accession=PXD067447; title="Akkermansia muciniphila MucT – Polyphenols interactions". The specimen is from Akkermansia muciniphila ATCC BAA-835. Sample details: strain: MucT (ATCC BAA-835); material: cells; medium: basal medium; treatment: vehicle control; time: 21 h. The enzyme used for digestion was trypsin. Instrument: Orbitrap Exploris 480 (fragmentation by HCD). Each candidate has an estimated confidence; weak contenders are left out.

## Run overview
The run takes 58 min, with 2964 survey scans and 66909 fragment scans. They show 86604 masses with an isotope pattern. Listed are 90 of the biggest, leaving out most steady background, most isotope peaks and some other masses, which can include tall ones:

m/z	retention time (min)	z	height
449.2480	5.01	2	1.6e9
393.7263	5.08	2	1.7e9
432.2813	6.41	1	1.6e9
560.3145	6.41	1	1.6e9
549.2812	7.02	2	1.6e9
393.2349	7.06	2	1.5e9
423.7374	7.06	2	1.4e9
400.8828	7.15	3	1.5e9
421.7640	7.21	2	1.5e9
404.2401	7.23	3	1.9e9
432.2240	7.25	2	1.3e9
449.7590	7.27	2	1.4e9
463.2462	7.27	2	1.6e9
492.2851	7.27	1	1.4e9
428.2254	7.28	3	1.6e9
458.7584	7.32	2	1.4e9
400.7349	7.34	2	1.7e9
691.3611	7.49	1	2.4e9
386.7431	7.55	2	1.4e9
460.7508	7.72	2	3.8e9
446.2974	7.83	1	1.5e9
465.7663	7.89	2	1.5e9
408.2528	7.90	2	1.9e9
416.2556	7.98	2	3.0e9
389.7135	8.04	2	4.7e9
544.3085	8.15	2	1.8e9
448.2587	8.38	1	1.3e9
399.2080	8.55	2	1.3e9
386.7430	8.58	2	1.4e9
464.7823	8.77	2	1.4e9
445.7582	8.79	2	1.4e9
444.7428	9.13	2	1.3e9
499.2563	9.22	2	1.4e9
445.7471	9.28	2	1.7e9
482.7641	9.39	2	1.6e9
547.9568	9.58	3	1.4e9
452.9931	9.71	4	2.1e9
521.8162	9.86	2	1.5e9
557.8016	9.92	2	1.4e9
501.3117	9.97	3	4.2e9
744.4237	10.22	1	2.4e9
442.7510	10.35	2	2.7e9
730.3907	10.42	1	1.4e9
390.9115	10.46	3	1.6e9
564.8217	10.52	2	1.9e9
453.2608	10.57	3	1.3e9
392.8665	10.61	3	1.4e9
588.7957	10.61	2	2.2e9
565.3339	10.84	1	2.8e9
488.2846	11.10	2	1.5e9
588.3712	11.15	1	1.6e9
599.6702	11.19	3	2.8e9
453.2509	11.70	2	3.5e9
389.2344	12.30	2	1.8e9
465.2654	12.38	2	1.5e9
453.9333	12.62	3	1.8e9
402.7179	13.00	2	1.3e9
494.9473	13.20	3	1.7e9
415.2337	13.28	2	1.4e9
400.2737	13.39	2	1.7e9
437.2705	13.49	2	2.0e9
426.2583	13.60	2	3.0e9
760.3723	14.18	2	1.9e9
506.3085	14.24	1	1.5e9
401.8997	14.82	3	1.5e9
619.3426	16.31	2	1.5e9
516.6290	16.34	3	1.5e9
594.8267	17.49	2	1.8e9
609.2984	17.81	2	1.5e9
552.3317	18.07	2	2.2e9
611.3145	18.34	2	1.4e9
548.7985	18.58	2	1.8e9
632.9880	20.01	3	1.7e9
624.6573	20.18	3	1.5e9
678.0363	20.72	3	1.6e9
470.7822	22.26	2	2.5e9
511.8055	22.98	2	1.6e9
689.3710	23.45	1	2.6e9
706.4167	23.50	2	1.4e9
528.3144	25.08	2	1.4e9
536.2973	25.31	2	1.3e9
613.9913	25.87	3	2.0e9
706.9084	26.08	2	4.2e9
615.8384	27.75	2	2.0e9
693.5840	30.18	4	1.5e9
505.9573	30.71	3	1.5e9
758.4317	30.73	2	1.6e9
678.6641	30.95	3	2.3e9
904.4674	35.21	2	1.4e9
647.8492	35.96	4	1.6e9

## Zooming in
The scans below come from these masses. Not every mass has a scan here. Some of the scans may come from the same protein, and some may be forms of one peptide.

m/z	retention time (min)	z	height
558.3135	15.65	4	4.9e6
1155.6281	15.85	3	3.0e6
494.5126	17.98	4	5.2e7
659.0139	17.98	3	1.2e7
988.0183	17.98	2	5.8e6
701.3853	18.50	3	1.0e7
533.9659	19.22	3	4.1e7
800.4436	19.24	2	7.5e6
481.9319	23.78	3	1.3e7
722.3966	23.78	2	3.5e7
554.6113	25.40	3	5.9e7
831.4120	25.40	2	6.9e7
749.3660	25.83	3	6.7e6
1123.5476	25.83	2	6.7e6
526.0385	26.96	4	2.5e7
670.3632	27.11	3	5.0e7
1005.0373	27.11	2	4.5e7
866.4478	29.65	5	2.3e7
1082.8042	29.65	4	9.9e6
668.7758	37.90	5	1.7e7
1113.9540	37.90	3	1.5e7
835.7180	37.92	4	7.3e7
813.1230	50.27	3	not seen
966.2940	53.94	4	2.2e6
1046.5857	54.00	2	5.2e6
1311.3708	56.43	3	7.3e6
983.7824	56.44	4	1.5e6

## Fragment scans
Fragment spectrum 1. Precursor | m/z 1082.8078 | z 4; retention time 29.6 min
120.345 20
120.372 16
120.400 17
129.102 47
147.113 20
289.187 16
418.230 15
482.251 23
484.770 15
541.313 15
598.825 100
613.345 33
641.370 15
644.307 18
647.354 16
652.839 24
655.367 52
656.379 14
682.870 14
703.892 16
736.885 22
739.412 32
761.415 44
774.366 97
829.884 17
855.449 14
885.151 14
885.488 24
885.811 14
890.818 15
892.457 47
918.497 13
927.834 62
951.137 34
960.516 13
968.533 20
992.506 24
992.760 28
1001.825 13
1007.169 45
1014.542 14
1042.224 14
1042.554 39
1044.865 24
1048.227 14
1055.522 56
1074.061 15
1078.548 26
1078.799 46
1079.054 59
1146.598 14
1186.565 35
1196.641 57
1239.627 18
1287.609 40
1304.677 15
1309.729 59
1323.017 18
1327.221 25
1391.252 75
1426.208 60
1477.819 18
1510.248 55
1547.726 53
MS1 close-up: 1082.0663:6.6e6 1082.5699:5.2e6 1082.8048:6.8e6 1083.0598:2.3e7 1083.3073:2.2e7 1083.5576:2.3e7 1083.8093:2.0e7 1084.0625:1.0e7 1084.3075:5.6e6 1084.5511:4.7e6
Interpretation: SFKHLNQLLDLPAPGGTHRIEVTQQPYTMYMSQKEAAK - highly likely
Source protein: Trypsin-like protein serine protease typically periplasmic contain C-terminal PDZ domain-like protein (Amuc_0670, B2UPX2)
Fragment ions: 147.113 -> y1; 289.187 -> y3; 418.230 -> y4; 761.415 -> y7; 892.457 -> y8; 1055.522 -> y9; 1186.565 -> y10; 1287.609 -> y11; 644.307 -> y11++; 1547.726 -> y13; 774.366 -> y13++; 1426.208 -> y25++; 951.137 -> y25+++; 1510.248 -> y27++; 1007.169 -> y27+++; 1044.865 -> y28+++; 613.345 -> b5; 855.449 -> b7; 968.533 -> b8; 484.770 -> b8++; 541.313 -> b9++; 1196.641 -> b10; 598.825 -> b10++; 1309.729 -> b11; 655.367 -> b11++; 703.892 -> b12++; 1477.819 -> b13; 739.412 -> b13++; 1327.221 -> b24++; 885.151 -> b24+++; 1391.252 -> b25++; 927.834 -> b25+++; 1014.542 -> b27+++; 1048.227 -> b28+++; 129.102 -> y1-H2O; 656.379 -> y6-H2O; 829.884 -> y14-NH3++; 482.251 -> b4-H2O; 1078.548 -> precursor-NH3++++; 885.488 -> b24+++ isotope; 1078.799 -> precursor-NH3++++ isotope; 1079.054 -> precursor-NH3++++ 2nd isotope

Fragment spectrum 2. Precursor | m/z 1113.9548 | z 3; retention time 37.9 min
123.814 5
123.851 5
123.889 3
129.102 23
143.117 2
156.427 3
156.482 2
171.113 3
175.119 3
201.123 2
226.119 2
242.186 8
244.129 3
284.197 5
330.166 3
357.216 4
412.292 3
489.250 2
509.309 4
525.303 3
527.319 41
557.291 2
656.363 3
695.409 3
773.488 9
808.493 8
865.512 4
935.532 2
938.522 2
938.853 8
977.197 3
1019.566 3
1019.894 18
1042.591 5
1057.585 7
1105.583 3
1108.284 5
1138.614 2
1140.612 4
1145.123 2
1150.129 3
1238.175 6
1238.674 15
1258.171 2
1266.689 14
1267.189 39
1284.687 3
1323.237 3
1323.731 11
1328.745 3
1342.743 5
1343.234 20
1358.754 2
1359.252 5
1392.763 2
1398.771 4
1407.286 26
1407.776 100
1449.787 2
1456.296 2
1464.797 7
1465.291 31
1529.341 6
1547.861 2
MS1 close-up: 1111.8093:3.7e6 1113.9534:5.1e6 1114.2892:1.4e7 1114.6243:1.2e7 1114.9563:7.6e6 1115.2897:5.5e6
Interpretation: GLIKDPALGPVSANFLFRDSAKPGDTITLGIR - highly likely
Source protein: Trypsin-like protein serine protease typically periplasmic contain C-terminal PDZ domain-like protein (Amuc_0670, B2UPX2)
Fragment ions: 175.119 -> y1; 773.488 -> y7; 1042.591 -> y10; 1328.745 -> y13; 1238.175 -> y23++; 1266.689 -> y24++; 1323.237 -> y25++; 1358.754 -> y26++; 1464.797 -> y28++; 171.113 -> b2; 284.197 -> b3; 412.292 -> b4; 527.319 -> b5; 695.409 -> b7; 808.493 -> b8; 865.512 -> b9; 656.363 -> y13-NH3++; 1258.171 -> y24-NH3++; 509.309 -> b5-H2O; 143.117 -> a2; 1108.284 -> precursor-NH3+++; 330.166 -> internal DTI; 357.216 -> internal IKD; 1238.674 -> y23++ isotope; 1267.189 -> y24++ isotope; 1359.252 -> y26++ isotope

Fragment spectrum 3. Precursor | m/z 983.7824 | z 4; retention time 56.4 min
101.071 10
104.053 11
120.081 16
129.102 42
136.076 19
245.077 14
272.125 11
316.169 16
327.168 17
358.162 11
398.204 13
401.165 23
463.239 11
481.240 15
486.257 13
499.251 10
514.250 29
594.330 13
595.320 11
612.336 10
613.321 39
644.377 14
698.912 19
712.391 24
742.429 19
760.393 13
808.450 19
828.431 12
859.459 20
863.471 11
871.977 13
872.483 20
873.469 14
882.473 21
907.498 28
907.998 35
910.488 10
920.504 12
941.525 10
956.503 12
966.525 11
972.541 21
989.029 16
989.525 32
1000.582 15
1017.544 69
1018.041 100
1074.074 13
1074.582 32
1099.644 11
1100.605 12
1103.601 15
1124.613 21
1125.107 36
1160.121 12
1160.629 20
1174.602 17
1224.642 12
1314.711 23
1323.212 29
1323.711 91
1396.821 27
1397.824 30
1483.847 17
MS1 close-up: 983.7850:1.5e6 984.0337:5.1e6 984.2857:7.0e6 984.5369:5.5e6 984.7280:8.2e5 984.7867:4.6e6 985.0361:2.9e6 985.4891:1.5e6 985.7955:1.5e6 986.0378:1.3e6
Interpretation: GVDEIVVFLMALPTQATLGYAQMSPSIVEKVNGVQVK - almost certain
Source protein: Trypsin-like protein serine protease typically periplasmic contain C-terminal PDZ domain-like protein (Amuc_0670, B2UPX2)
Fragment ions: 644.377 -> y6; 1000.582 -> y9; 1099.644 -> y10; 1396.821 -> y13; 698.912 -> y13++; 1483.847 -> y14; 742.429 -> y14++; 871.977 -> y16++; 907.498 -> y17++; 989.029 -> y18++; 1017.544 -> y19++; 1074.074 -> y20++; 1124.613 -> y21++; 1160.121 -> y22++; 1323.212 -> y25++; 882.473 -> y25+++; 272.125 -> b3; 401.165 -> b4; 514.250 -> b5; 613.321 -> b6; 712.391 -> b7; 859.459 -> b8; 972.541 -> b9; 1174.602 -> b11; 863.471 -> y16-NH3++; 1314.711 -> y25-NH3++; 129.102 -> a2; 486.257 -> a5; 245.077 -> internal DE; 316.169 -> internal LMA; 327.168 -> internal PTQ; 358.162 -> internal DEI; 398.204 -> internal PTQA; 463.239 -> internal FLMA; 499.251 -> internal PTQAT; 612.336 -> internal PTQATL; 101.071 -> Q immonium; 104.053 -> M immonium; 120.081 -> F immonium; 136.076 -> Y immonium; 872.483 -> y16++ isotope; 907.998 -> y17++ isotope; 989.525 -> y18++ isotope; 1018.041 -> y19++ isotope; 1074.582 -> y20++ isotope; 1125.107 -> y21++ isotope; 1160.629 -> y22++ isotope; 1323.711 -> y25++ isotope; 1397.824 -> y13 isotope

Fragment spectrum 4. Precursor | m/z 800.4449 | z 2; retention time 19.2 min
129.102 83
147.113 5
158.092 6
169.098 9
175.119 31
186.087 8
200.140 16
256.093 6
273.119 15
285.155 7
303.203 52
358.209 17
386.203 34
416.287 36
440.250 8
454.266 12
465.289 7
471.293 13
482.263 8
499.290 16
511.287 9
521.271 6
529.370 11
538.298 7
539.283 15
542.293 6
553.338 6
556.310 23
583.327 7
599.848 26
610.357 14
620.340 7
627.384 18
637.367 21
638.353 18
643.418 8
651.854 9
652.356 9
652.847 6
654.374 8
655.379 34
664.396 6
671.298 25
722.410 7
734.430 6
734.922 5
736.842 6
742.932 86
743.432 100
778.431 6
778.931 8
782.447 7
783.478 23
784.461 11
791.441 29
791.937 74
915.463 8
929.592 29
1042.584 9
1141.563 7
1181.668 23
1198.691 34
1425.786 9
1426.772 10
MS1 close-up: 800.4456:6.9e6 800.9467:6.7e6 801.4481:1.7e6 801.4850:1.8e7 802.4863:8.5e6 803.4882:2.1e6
Interpretation: DSAKPGDTITLGIRR - highly likely
Source protein: Trypsin-like protein serine protease typically periplasmic contain C-terminal PDZ domain-like protein (Amuc_0670, B2UPX2)
Fragment ions: 175.119 -> y1; 929.592 -> y8; 1198.691 -> y11; 599.848 -> y11++; 742.932 -> y14++; 671.298 -> b7; 1425.786 -> b14; 158.092 -> y1-NH3; 1181.668 -> y11-NH3; 655.379 -> y12-NH3++; 256.093 -> b3-H2O; 791.441 -> precursor-H2O++; 791.937 -> precursor-NH3++; 743.432 -> y14++ isotope

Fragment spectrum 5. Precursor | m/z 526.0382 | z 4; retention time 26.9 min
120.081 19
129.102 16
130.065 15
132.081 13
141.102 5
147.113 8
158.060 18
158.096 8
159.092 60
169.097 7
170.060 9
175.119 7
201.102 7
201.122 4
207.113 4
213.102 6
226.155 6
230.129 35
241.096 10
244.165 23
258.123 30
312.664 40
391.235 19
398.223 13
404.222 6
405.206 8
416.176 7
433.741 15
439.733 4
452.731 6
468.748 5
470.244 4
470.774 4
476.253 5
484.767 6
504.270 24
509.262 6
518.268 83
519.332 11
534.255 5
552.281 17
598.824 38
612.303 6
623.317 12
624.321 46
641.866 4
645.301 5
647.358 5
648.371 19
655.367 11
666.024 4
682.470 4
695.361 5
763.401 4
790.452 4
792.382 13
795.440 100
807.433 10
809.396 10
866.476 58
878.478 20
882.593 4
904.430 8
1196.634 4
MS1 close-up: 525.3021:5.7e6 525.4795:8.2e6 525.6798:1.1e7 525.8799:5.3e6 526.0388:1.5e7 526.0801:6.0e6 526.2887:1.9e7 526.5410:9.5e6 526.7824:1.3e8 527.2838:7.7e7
Relative to scan 1, the neutral mass is about 2227.08 Da lighter. Shared peaks include scan 1's b8++, b10, b10++ and b11++. Shifted by that mass, divided by the ion's charge: scan 1's y25++ to 312.664 (y6++ here).
Interpretation: SFKHLNQLLDLPAPGGTHR - highly likely
Source protein: Trypsin-like protein serine protease typically periplasmic contain C-terminal PDZ domain-like protein (Amuc_0670, B2UPX2)
Fragment ions: 175.119 -> y1; 207.113 -> y3++; 470.244 -> y4; 624.321 -> y6; 312.664 -> y6++; 695.361 -> y7; 484.767 -> b8++; 1196.634 -> b10; 598.824 -> b10++; 655.367 -> b11++; 509.262 -> y5-H2O; 476.253 -> b8-NH3++; 807.433 -> b15-H2O++; 120.081 -> F immonium
Likely also present: WAFEKFPK (2+, m/z 526.78): 147.113 -> y1; 244.165 -> y2; 258.123 -> b2; 391.235 -> y3; 519.332 -> y4; 648.371 -> y5; 795.440 -> y6; 809.396 -> b6; 866.476 -> y7

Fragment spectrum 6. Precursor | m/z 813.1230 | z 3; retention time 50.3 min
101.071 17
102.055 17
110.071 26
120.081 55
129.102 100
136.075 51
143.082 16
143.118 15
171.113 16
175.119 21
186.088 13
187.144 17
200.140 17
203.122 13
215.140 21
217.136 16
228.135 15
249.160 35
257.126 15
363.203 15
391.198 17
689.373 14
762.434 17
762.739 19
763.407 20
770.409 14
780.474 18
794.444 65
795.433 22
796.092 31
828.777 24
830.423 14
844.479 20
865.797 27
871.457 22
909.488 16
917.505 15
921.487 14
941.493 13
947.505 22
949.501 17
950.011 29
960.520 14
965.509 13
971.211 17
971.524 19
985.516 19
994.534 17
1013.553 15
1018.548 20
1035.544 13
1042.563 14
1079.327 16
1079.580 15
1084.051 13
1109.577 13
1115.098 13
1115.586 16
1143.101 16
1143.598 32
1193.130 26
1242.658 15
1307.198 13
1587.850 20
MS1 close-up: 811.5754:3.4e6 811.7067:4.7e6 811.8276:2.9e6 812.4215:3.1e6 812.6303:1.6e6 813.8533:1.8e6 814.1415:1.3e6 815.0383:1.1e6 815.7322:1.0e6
Interpretation: IYGGLVFVPLTGALM[Oxidation]GEINKLSK at M+1 - about even
Source protein: Trypsin-like protein serine protease typically periplasmic contain C-terminal PDZ domain-like protein (Amuc_0670, B2UPX2), if the peptide is right
Fragment ions: 1035.544 -> y9; 689.373 -> y13++; 1587.850 -> y15; 794.444 -> y15++; 917.505 -> y17++; 391.198 -> b4; 129.102 -> y1-H2O; 249.160 -> a2; 363.203 -> a4; 228.135 -> internal GGL; 102.055 -> E immonium; 120.081 -> F immonium; 136.075 -> Y immonium

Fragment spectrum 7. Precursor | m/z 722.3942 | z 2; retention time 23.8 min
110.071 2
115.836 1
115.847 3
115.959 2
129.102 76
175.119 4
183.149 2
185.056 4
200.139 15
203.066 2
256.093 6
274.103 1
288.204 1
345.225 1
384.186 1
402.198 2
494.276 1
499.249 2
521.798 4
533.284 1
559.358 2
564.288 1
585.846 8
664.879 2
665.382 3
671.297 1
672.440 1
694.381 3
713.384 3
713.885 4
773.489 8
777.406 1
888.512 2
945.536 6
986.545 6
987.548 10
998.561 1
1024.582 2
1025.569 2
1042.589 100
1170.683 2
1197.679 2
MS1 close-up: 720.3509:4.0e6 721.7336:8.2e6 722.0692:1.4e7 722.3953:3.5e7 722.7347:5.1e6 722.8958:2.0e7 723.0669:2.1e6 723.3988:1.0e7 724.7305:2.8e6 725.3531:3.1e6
Relative to scan 4, the neutral mass is about 156.10 Da lighter. Shared peaks include scan 4's b7 and y1. Shifted by that mass, divided by the ion's charge: that scan's y8 to 773.489 (y7 here), y11 to 1042.589 (y10 here), y11++ to 521.798 (y10++ here), y14++ to 664.879 (y13++ here).
Interpretation: DSAKPGDTITLGIR - almost certain
Source protein: Trypsin-like protein serine protease typically periplasmic contain C-terminal PDZ domain-like protein (Amuc_0670, B2UPX2)
Fragment ions: 175.119 -> y1; 288.204 -> y2; 345.225 -> y3; 559.358 -> y5; 672.440 -> y6; 773.489 -> y7; 888.512 -> y8; 945.536 -> y9; 1042.589 -> y10; 521.798 -> y10++; 1170.683 -> y11; 585.846 -> y11++; 664.879 -> y13++; 203.066 -> b2; 274.103 -> b3; 402.198 -> b4; 499.249 -> b5; 671.297 -> b7; 1024.582 -> y10-H2O; 1025.569 -> y10-NH3; 185.056 -> b2-H2O; 256.093 -> b3-H2O; 384.186 -> b4-H2O; 713.384 -> precursor-H2O++; 713.885 -> precursor-NH3++; 200.139 -> internal AK; 665.382 -> y13++ isotope

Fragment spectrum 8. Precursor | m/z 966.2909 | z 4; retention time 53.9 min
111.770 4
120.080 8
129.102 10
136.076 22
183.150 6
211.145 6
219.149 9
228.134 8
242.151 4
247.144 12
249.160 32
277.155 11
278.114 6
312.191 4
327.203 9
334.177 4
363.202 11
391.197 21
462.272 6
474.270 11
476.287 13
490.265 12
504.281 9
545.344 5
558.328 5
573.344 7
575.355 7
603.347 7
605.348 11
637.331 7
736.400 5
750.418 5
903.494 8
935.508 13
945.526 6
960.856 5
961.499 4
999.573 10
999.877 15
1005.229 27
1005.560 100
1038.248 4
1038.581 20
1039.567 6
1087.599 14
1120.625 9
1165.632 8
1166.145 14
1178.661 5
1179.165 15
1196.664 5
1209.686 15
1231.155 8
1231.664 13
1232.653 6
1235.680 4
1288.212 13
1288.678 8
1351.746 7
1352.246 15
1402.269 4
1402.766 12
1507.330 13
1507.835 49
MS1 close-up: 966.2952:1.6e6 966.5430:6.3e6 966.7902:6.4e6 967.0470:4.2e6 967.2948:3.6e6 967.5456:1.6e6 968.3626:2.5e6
Interpretation: IYGGLVFVPLTGALMGEINKLSKNHPPLNLVEATQK - highly likely
Source protein: Trypsin-like protein serine protease typically periplasmic contain C-terminal PDZ domain-like protein (Amuc_0670, B2UPX2)
Fragment ions: 1209.686 -> y11; 605.348 -> y11++; 1165.632 -> y21++; 1231.155 -> y22++; 1351.746 -> y25++; 1402.269 -> y26++; 1507.330 -> y28++; 1005.229 -> y28+++; 1038.248 -> y29+++; 277.155 -> b2; 334.177 -> b3; 391.197 -> b4; 504.281 -> b5; 603.347 -> b6; 750.418 -> b7; 1196.664 -> b34+++; 129.102 -> y1-H2O; 249.160 -> a2; 363.202 -> a4; 476.287 -> a5; 575.355 -> a6; 228.134 -> internal GGL; 242.151 -> internal GAL; 278.114 -> internal YGG; 312.191 -> internal PLT; 327.203 -> internal NLV; 120.080 -> F immonium; 136.076 -> Y immonium; 1231.664 -> y22++ isotope; 1352.246 -> y25++ isotope; 1402.766 -> y26++ isotope

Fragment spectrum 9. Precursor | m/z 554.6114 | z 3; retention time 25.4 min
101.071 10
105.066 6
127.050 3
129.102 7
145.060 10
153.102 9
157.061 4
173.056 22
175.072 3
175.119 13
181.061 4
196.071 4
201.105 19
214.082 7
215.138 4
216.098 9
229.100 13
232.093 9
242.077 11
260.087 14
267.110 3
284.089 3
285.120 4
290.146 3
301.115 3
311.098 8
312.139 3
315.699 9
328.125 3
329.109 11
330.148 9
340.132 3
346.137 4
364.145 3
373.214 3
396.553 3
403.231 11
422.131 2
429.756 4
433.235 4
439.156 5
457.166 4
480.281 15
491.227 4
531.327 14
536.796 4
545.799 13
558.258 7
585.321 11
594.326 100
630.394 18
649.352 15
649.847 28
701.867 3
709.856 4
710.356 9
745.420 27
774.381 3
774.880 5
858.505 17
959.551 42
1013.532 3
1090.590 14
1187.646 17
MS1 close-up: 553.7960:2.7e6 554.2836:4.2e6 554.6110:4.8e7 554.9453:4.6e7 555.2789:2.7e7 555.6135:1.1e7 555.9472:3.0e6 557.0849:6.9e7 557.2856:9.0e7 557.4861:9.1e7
Interpretation: DGSSQPMTLDVKLDR - almost certain
Source protein: Trypsin-like protein serine protease typically periplasmic contain C-terminal PDZ domain-like protein (Amuc_0670, B2UPX2)
Fragment ions: 175.119 -> y1; 290.146 -> y2; 403.231 -> y3; 531.327 -> y4; 630.394 -> y5; 315.699 -> y5++; 745.420 -> y6; 373.214 -> y6++; 858.505 -> y7; 429.756 -> y7++; 959.551 -> y8; 480.281 -> y8++; 1090.590 -> y9; 545.799 -> y9++; 1187.646 -> y10; 594.326 -> y10++; 701.867 -> y12++; 173.056 -> b2; 260.087 -> b3; 536.796 -> y9-H2O++; 585.321 -> y10-H2O++; 649.352 -> y11-H2O++; 649.847 -> y11-NH3++; 242.077 -> b3-H2O; 329.109 -> b4-H2O; 457.166 -> b5-H2O; 145.060 -> a2; 232.093 -> a3; 157.061 -> internal SS-H2O; 175.072 -> internal SS; 201.105 -> internal PM-CO; 215.138 -> internal TL; 216.098 -> internal SQ; 229.100 -> internal PM; 312.139 -> internal PMT-H2O; 330.148 -> internal PMT; 558.258 -> internal PMTLD; 101.071 -> Q immonium

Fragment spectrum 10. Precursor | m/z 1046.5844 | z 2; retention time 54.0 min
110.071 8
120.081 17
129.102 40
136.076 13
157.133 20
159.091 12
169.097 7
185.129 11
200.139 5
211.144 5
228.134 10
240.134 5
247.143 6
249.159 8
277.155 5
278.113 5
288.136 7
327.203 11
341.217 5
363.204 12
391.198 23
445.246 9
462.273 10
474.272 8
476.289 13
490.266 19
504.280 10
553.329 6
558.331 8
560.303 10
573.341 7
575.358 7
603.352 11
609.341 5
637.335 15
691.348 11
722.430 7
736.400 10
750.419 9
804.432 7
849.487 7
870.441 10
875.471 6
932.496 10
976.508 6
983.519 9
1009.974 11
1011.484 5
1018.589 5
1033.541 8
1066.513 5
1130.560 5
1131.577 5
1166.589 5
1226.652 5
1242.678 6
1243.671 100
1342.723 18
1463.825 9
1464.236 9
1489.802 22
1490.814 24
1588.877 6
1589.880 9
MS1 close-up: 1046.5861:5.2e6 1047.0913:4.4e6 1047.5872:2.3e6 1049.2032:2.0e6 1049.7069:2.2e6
Against scan 8, the neutral mass is about 1769.98 Da lighter. Recurring here: scan 8's b2, b4, b5, b6 and b7.
Interpretation: IYGGLVFVPLTGALMGEINK - almost certain
Source protein: Trypsin-like protein serine protease typically periplasmic contain C-terminal PDZ domain-like protein (Amuc_0670, B2UPX2)
Fragment ions: 560.303 -> y5; 691.348 -> y6; 804.432 -> y7; 875.471 -> y8; 932.496 -> y9; 1033.541 -> y10; 1243.671 -> y12; 1342.723 -> y13; 1489.802 -> y14; 1588.877 -> y15; 277.155 -> b2; 391.198 -> b4; 504.280 -> b5; 603.352 -> b6; 750.419 -> b7; 849.487 -> b8; 1589.880 -> b16; 129.102 -> y1-H2O; 1226.652 -> y12-NH3; 736.400 -> y14-H2O++; 249.159 -> a2; 363.204 -> a4; 476.289 -> a5; 575.358 -> a6; 157.133 -> internal AL-CO; 185.129 -> internal AL; 200.139 -> internal IN-CO; 211.144 -> internal PL; 228.134 -> internal IN; 247.143 -> internal VF; 278.113 -> internal YGG; 327.203 -> internal GGLV; 120.081 -> F immonium; 136.076 -> Y immonium; 1490.814 -> y14 isotope

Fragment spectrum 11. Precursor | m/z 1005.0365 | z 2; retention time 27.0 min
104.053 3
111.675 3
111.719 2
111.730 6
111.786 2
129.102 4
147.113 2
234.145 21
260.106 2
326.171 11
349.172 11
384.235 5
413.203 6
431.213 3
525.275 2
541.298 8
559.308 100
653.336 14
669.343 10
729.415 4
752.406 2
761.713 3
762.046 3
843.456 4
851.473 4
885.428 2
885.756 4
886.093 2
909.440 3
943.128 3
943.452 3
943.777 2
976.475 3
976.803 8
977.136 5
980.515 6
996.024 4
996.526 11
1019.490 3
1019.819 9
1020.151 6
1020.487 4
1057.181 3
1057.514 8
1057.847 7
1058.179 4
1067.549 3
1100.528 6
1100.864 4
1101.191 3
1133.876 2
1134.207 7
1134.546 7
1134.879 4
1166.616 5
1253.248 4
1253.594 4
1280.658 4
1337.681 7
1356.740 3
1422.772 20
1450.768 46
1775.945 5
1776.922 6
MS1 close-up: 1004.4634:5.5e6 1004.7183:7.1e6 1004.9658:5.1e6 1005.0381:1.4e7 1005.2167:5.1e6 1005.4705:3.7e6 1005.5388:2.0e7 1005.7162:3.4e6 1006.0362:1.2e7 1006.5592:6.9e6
Interpretation: AGVRPGDVVESVNGIPLDSK - almost certain
Source protein: Trypsin-like protein serine protease typically periplasmic contain C-terminal PDZ domain-like protein (Amuc_0670, B2UPX2)
Fragment ions: 147.113 -> y1; 234.145 -> y2; 349.172 -> y3; 559.308 -> y5; 729.415 -> y7; 843.456 -> y8; 1356.740 -> y13; 384.235 -> b4; 653.336 -> b7; 752.406 -> b8; 851.473 -> b9; 980.515 -> b10; 1067.549 -> b11; 1166.616 -> b12; 1280.658 -> b13; 1337.681 -> b14; 669.343 -> b14++; 1450.768 -> b15; 129.102 -> y1-H2O; 541.298 -> y5-H2O; 525.275 -> b11-H2O++; 1422.772 -> a15; 996.024 -> precursor-H2O++; 996.526 -> precursor-NH3++; 326.171 -> internal PLD; 413.203 -> internal PLDS

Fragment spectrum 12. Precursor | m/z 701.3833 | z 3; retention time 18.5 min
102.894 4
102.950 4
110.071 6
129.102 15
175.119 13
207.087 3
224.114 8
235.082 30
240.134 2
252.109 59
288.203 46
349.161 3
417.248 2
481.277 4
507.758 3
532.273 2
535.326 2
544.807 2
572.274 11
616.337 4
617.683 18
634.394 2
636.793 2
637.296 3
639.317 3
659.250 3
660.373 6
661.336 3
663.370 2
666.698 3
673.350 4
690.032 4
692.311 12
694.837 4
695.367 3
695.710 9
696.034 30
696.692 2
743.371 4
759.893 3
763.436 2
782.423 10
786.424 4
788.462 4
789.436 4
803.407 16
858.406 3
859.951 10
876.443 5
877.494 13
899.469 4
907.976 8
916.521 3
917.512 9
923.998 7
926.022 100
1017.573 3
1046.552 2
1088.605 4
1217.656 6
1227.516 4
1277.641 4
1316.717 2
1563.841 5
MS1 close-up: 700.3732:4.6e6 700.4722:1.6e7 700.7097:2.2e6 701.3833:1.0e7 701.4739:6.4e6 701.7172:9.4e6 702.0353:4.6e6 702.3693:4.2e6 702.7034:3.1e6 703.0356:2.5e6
Interpretation: NHPPLNLVEATQKKEDIR - almost certain
Source protein: Trypsin-like protein serine protease typically periplasmic contain C-terminal PDZ domain-like protein (Amuc_0670, B2UPX2)
Fragment ions: 175.119 -> y1; 288.203 -> y2; 532.273 -> y4; 660.373 -> y5; 788.462 -> y6; 916.521 -> y7; 1017.573 -> y8; 1088.605 -> y9; 544.807 -> y9++; 1217.656 -> y10; 1316.717 -> y11; 877.494 -> y15++; 926.022 -> y16++; 617.683 -> y16+++; 663.370 -> y17+++; 252.109 -> b2; 349.161 -> b3; 786.424 -> b7; 907.976 -> b16++; 917.512 -> y16-NH3++; 235.082 -> b2-NH3; 224.114 -> a2; 695.710 -> precursor-NH3+++; 535.326 -> internal PPLNL; 634.394 -> internal PPLNLV; 110.071 -> H immonium

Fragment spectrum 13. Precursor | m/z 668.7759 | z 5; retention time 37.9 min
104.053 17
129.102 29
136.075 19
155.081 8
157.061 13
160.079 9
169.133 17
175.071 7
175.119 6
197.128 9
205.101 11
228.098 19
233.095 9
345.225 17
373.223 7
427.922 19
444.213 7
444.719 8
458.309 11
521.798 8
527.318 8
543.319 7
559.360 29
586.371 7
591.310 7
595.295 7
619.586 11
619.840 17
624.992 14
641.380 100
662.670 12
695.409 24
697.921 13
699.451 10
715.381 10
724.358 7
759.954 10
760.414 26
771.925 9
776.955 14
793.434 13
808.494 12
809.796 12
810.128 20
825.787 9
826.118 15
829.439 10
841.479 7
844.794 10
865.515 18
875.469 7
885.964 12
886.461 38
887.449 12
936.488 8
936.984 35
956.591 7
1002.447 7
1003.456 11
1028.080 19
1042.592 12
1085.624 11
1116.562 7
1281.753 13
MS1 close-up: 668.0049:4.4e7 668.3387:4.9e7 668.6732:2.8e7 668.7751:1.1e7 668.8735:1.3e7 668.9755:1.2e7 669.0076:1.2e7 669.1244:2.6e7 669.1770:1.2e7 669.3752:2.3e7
The same neutral mass as scan 2, in a different charge state and at about the same time. The peaks in common include that scan's b5, b7, b8, b9, y1 and y10.
Interpretation: GLIKDPALGPVSANFLFRDSAKPGDTITLGIR - highly likely
Source protein: Trypsin-like protein serine protease typically periplasmic contain C-terminal PDZ domain-like protein (Amuc_0670, B2UPX2)
Fragment ions: 175.119 -> y1; 345.225 -> y3; 458.309 -> y4; 559.360 -> y5; 1042.592 -> y10; 521.798 -> y10++; 760.414 -> y21+++; 793.434 -> y22+++; 825.787 -> y23+++; 844.794 -> y24+++; 527.318 -> b5; 695.409 -> b7; 808.494 -> b8; 865.515 -> b9; 826.118 -> y23+++ isotope
Likely also present: SSAPFKPLYESALPVEEKLNIIAR (4+, m/z 668.87): 175.071 -> b2; 586.371 -> y5; 699.451 -> y6; 715.381 -> b7; 956.591 -> y8; 1281.753 -> y11

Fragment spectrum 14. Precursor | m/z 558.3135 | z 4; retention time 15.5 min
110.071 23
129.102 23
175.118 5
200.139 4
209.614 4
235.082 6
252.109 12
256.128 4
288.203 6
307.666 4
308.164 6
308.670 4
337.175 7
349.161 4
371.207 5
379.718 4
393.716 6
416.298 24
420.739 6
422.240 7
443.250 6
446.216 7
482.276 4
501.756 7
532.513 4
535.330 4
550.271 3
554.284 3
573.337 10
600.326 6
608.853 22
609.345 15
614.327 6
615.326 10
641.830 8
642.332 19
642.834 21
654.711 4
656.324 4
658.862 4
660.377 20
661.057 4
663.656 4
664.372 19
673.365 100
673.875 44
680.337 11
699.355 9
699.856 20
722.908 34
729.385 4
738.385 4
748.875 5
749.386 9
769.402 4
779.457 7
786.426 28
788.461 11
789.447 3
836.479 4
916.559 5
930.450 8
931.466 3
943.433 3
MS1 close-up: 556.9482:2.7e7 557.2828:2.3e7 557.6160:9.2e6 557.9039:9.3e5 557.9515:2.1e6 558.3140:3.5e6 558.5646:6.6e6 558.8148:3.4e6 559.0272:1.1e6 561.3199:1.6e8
Compared with scan 12, the neutral mass is about 128.10 Da heavier. The peaks in common include scan 12's b2, b3 and b7. Moved by the same mass, divided by the ion's charge: scan 12's y2 to 416.298 (y3 here), y5 to 788.461 (y6 here), y6 to 916.559 (y7 here), y9++ to 608.853 (y10++ here).
Interpretation: NHPPLNLVEATQKKEDIRK - almost certain
Source protein: Trypsin-like protein serine protease typically periplasmic contain C-terminal PDZ domain-like protein (Amuc_0670, B2UPX2)
Fragment ions: 416.298 -> y3; 788.461 -> y6; 916.559 -> y7; 573.337 -> y9++; 608.853 -> y10++; 722.908 -> y12++; 482.276 -> y12+++; 779.457 -> y13++; 836.479 -> y14++; 252.109 -> b2; 349.161 -> b3; 446.216 -> b4; 337.175 -> b6++; 786.426 -> b7; 393.716 -> b7++; 443.250 -> b8++; 129.102 -> y1-H2O; 200.139 -> y3-NH3++; 664.372 -> y11-H2O++; 235.082 -> b2-NH3; 769.402 -> b7-NH3; 422.240 -> internal PPLN; 110.071 -> H immonium

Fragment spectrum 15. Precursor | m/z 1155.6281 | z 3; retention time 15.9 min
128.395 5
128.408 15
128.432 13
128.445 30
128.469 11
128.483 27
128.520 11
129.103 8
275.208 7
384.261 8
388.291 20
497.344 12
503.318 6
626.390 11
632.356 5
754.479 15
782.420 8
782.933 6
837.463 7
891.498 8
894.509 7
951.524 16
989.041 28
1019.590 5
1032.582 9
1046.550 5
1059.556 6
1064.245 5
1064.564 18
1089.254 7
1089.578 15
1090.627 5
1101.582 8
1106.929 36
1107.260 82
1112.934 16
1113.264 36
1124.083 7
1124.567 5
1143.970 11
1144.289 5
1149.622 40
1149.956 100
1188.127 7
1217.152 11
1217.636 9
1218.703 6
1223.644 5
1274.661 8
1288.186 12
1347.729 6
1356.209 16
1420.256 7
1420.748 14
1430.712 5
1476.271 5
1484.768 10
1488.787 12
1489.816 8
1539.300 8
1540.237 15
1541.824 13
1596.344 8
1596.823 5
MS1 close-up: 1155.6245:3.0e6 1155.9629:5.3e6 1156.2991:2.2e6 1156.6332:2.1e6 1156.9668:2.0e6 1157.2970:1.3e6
Interpretation: not identified

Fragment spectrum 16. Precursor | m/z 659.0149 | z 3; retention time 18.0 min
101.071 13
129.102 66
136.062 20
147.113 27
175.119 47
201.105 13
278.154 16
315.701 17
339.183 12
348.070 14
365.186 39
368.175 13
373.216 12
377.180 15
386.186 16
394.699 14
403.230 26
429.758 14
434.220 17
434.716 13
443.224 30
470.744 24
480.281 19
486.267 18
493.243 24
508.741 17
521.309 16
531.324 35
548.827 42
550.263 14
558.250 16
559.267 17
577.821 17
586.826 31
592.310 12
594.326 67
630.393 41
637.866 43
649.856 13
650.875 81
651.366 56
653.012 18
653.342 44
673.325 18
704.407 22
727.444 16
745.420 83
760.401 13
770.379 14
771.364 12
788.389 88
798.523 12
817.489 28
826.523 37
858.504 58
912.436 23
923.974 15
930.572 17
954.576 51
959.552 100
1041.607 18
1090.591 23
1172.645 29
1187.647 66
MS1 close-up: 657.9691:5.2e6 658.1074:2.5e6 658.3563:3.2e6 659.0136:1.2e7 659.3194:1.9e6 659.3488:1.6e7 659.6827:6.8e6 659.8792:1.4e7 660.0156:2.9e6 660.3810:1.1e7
Compared with scan 9, this peptide measures about 313.21 Da heavier. Recurring here: that scan's y6++, y7, y7++, y8, y8++, y9, y10 and y10++. Moved by the same mass: that scan's b2 to 486.267 (b5 here).
Interpretation: KGKDGSSQPMTLDVKLDR - almost certain
Source protein: Trypsin-like protein serine protease typically periplasmic contain C-terminal PDZ domain-like protein (Amuc_0670, B2UPX2)
Fragment ions: 175.119 -> y1; 403.230 -> y3; 531.324 -> y4; 630.393 -> y5; 315.701 -> y5++; 745.420 -> y6; 373.216 -> y6++; 858.504 -> y7; 429.758 -> y7++; 959.552 -> y8; 480.281 -> y8++; 1090.591 -> y9; 1187.647 -> y10; 594.326 -> y10++; 923.974 -> y17++; 486.267 -> b5; 788.389 -> b8; 394.699 -> b8++; 443.224 -> b9++; 508.741 -> b10++; 559.267 -> b11++; 673.325 -> b13++; 770.379 -> b8-H2O; 771.364 -> b8-NH3; 386.186 -> b8-NH3++; 434.220 -> b9-H2O++; 434.716 -> b9-NH3++; 550.263 -> b11-H2O++; 653.012 -> precursor-H2O+++; 653.342 -> precursor-NH3+++; 101.071 -> Q immonium
Likely also present: TLRDKLVQSMK (2+, m/z 659.88): 147.113 -> y1; 278.154 -> y2; 365.186 -> y3; 493.243 -> y4; 592.310 -> y5; 727.444 -> b6; 954.576 -> b8; 1041.607 -> b9; 1172.645 -> b10

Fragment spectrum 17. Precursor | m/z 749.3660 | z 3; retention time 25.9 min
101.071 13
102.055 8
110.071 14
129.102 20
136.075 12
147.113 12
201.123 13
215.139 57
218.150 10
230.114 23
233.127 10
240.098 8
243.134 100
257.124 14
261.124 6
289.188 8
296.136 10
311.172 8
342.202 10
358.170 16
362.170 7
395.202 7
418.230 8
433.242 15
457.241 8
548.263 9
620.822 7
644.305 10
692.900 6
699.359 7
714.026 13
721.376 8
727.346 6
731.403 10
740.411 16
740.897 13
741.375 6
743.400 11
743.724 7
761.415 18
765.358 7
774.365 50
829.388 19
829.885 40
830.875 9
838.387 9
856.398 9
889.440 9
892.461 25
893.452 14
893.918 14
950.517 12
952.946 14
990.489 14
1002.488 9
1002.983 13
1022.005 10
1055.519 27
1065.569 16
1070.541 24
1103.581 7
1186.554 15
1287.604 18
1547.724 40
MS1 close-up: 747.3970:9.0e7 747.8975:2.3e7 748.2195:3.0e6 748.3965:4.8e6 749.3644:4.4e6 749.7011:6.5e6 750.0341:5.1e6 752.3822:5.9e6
Relative to scan 1, this peptide measures about 2082.13 Da lighter. Recurring here: that scan's y7, y8, y9, y10, y11, y11++, y13 and y13++.
Interpretation: IEVTQQPYTMYMSQKEAAK - almost certain
Source protein: Trypsin-like protein serine protease typically periplasmic contain C-terminal PDZ domain-like protein (Amuc_0670, B2UPX2)
Fragment ions: 147.113 -> y1; 218.150 -> y2; 289.188 -> y3; 418.230 -> y4; 761.415 -> y7; 892.461 -> y8; 1055.519 -> y9; 1186.554 -> y10; 1287.604 -> y11; 644.305 -> y11++; 1547.724 -> y13; 774.365 -> y13++; 838.387 -> y14++; 952.946 -> y16++; 1002.488 -> y17++; 243.134 -> b2; 342.202 -> b3; 129.102 -> y1-H2O; 201.123 -> y2-NH3; 743.400 -> y7-H2O; 765.358 -> y13-H2O++; 829.388 -> y14-H2O++; 829.885 -> y14-NH3++; 893.918 -> y15-NH3++; 215.139 -> a2; 230.114 -> internal TQ; 233.127 -> internal PY-CO; 257.124 -> internal QQ; 261.124 -> internal PY; 358.170 -> internal TQQ; 362.170 -> internal PYT; 457.241 -> internal VTQQ; 101.071 -> Q immonium; 102.055 -> E immonium; 136.075 -> Y immonium; 1002.983 -> y17++ isotope

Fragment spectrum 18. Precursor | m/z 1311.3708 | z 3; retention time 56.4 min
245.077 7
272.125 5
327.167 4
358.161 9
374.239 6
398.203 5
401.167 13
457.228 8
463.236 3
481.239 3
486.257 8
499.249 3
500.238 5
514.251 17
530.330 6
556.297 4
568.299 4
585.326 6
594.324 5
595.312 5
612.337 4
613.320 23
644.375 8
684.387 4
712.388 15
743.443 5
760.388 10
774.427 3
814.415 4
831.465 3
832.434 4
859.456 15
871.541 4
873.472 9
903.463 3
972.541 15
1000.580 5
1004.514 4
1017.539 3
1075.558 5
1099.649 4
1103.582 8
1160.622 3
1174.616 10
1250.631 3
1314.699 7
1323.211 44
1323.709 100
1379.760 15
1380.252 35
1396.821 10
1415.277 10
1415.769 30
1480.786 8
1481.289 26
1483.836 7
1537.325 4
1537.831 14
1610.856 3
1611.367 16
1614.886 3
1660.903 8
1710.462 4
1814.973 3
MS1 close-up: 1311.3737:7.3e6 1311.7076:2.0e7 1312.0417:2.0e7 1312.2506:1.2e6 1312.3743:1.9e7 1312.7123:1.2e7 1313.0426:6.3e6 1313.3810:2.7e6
The same neutral mass as scan 3, at another charge and at about the same time. Shared peaks include scan 3's b11, y6, y9, y10, y13, y14, y19++ and y25++.
Interpretation: GVDEIVVFLMALPTQATLGYAQMSPSIVEKVNGVQVK - almost certain
Source protein: Trypsin-like protein serine protease typically periplasmic contain C-terminal PDZ domain-like protein (Amuc_0670, B2UPX2)
Fragment ions: 374.239 -> y3; 530.330 -> y5; 644.375 -> y6; 743.443 -> y7; 871.541 -> y8; 1000.580 -> y9; 1099.649 -> y10; 1396.821 -> y13; 1483.836 -> y14; 1614.886 -> y15; 1017.539 -> y19++; 1323.211 -> y25++; 1415.277 -> y27++; 1480.786 -> y28++; 1537.325 -> y29++; 1610.856 -> y30++; 272.125 -> b3; 401.167 -> b4; 514.251 -> b5; 613.320 -> b6; 712.388 -> b7; 859.456 -> b8; 972.541 -> b9; 1103.582 -> b10; 1174.616 -> b11; 1314.699 -> y25-NH3++; 595.312 -> b6-H2O; 486.257 -> a5; 585.326 -> a6; 831.465 -> a8; 245.077 -> internal DE; 327.167 -> internal PTQ; 358.161 -> internal DEI; 398.203 -> internal PTQA; 457.228 -> internal VDEI; 463.236 -> internal FLMA; 499.249 -> internal PTQAT; 612.337 -> internal PTQATL; 1323.709 -> y25++ isotope; 1415.769 -> y27++ isotope; 1481.289 -> y28++ isotope; 1537.831 -> y29++ isotope

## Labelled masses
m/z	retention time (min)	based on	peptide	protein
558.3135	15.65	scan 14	NHPPLNLVEATQKKEDIRK	Trypsin-like protein serine protease typically periplasmic contain C-terminal PDZ domain-like protein (B2UPX2)
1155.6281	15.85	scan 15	unknown	-
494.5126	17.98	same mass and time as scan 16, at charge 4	KGKDGSSQPMTLDVKLDR	Trypsin-like protein serine protease typically periplasmic contain C-terminal PDZ domain-like protein (B2UPX2)
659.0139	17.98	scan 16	KGKDGSSQPMTLDVKLDR	Trypsin-like protein serine protease typically periplasmic contain C-terminal PDZ domain-like protein (B2UPX2)
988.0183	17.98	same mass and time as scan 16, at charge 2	KGKDGSSQPMTLDVKLDR	Trypsin-like protein serine protease typically periplasmic contain C-terminal PDZ domain-like protein (B2UPX2)
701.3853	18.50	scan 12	NHPPLNLVEATQKKEDIR	Trypsin-like protein serine protease typically periplasmic contain C-terminal PDZ domain-like protein (B2UPX2)
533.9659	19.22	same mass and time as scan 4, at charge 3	DSAKPGDTITLGIRR	Trypsin-like protein serine protease typically periplasmic contain C-terminal PDZ domain-like protein (B2UPX2)
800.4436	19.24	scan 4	DSAKPGDTITLGIRR	Trypsin-like protein serine protease typically periplasmic contain C-terminal PDZ domain-like protein (B2UPX2)
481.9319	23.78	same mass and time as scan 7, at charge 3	DSAKPGDTITLGIR	Trypsin-like protein serine protease typically periplasmic contain C-terminal PDZ domain-like protein (B2UPX2)
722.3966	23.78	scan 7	DSAKPGDTITLGIR	Trypsin-like protein serine protease typically periplasmic contain C-terminal PDZ domain-like protein (B2UPX2)
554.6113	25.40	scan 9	DGSSQPMTLDVKLDR	Trypsin-like protein serine protease typically periplasmic contain C-terminal PDZ domain-like protein (B2UPX2)
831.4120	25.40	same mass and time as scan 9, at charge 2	DGSSQPMTLDVKLDR	Trypsin-like protein serine protease typically periplasmic contain C-terminal PDZ domain-like protein (B2UPX2)
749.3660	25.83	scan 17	IEVTQQPYTMYMSQKEAAK	Trypsin-like protein serine protease typically periplasmic contain C-terminal PDZ domain-like protein (B2UPX2)
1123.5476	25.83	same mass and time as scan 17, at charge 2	IEVTQQPYTMYMSQKEAAK	Trypsin-like protein serine protease typically periplasmic contain C-terminal PDZ domain-like protein (B2UPX2)
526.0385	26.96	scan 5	SFKHLNQLLDLPAPGGTHR	Trypsin-like protein serine protease typically periplasmic contain C-terminal PDZ domain-like protein (B2UPX2)
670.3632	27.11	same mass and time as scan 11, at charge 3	AGVRPGDVVESVNGIPLDSK	Trypsin-like protein serine protease typically periplasmic contain C-terminal PDZ domain-like protein (B2UPX2)
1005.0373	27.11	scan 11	AGVRPGDVVESVNGIPLDSK	Trypsin-like protein serine protease typically periplasmic contain C-terminal PDZ domain-like protein (B2UPX2)
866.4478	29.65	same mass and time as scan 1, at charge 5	SFKHLNQLLDLPAPGGTHRIEVTQQPYTMYMSQKEAAK	Trypsin-like protein serine protease typically periplasmic contain C-terminal PDZ domain-like protein (B2UPX2)
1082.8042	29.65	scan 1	SFKHLNQLLDLPAPGGTHRIEVTQQPYTMYMSQKEAAK	Trypsin-like protein serine protease typically periplasmic contain C-terminal PDZ domain-like protein (B2UPX2)
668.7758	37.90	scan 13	GLIKDPALGPVSANFLFRDSAKPGDTITLGIR	Trypsin-like protein serine protease typically periplasmic contain C-terminal PDZ domain-like protein (B2UPX2)
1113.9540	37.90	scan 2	GLIKDPALGPVSANFLFRDSAKPGDTITLGIR	Trypsin-like protein serine protease typically periplasmic contain C-terminal PDZ domain-like protein (B2UPX2)
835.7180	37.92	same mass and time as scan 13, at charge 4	GLIKDPALGPVSANFLFRDSAKPGDTITLGIR	Trypsin-like protein serine protease typically periplasmic contain C-terminal PDZ domain-like protein (B2UPX2)
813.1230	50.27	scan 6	IYGGLVFVPLTGALM[Oxidation]GEINKLSK at M+1 (uncertain)	Trypsin-like protein serine protease typically periplasmic contain C-terminal PDZ domain-like protein (B2UPX2), if the peptide is right
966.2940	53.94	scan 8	IYGGLVFVPLTGALMGEINKLSKNHPPLNLVEATQK	Trypsin-like protein serine protease typically periplasmic contain C-terminal PDZ domain-like protein (B2UPX2)
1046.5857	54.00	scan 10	IYGGLVFVPLTGALMGEINK	Trypsin-like protein serine protease typically periplasmic contain C-terminal PDZ domain-like protein (B2UPX2)
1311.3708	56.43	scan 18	GVDEIVVFLMALPTQATLGYAQMSPSIVEKVNGVQVK	Trypsin-like protein serine protease typically periplasmic contain C-terminal PDZ domain-like protein (B2UPX2)
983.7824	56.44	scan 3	GVDEIVVFLMALPTQATLGYAQMSPSIVEKVNGVQVK	Trypsin-like protein serine protease typically periplasmic contain C-terminal PDZ domain-like protein (B2UPX2)

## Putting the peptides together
- Scans 1, 2, 3, 4, 5, 7, 8, 9, 10, 11, 12, 13, 14, 16, 17 and 18: 14 peptides of Trypsin-like protein serine protease typically periplasmic contain C-terminal PDZ domain-like protein (Amuc_0670, B2UPX2). These scans cover residues 302-372, 393-434 and 436-510 of its 526 residues. Scan 6 may belong here too.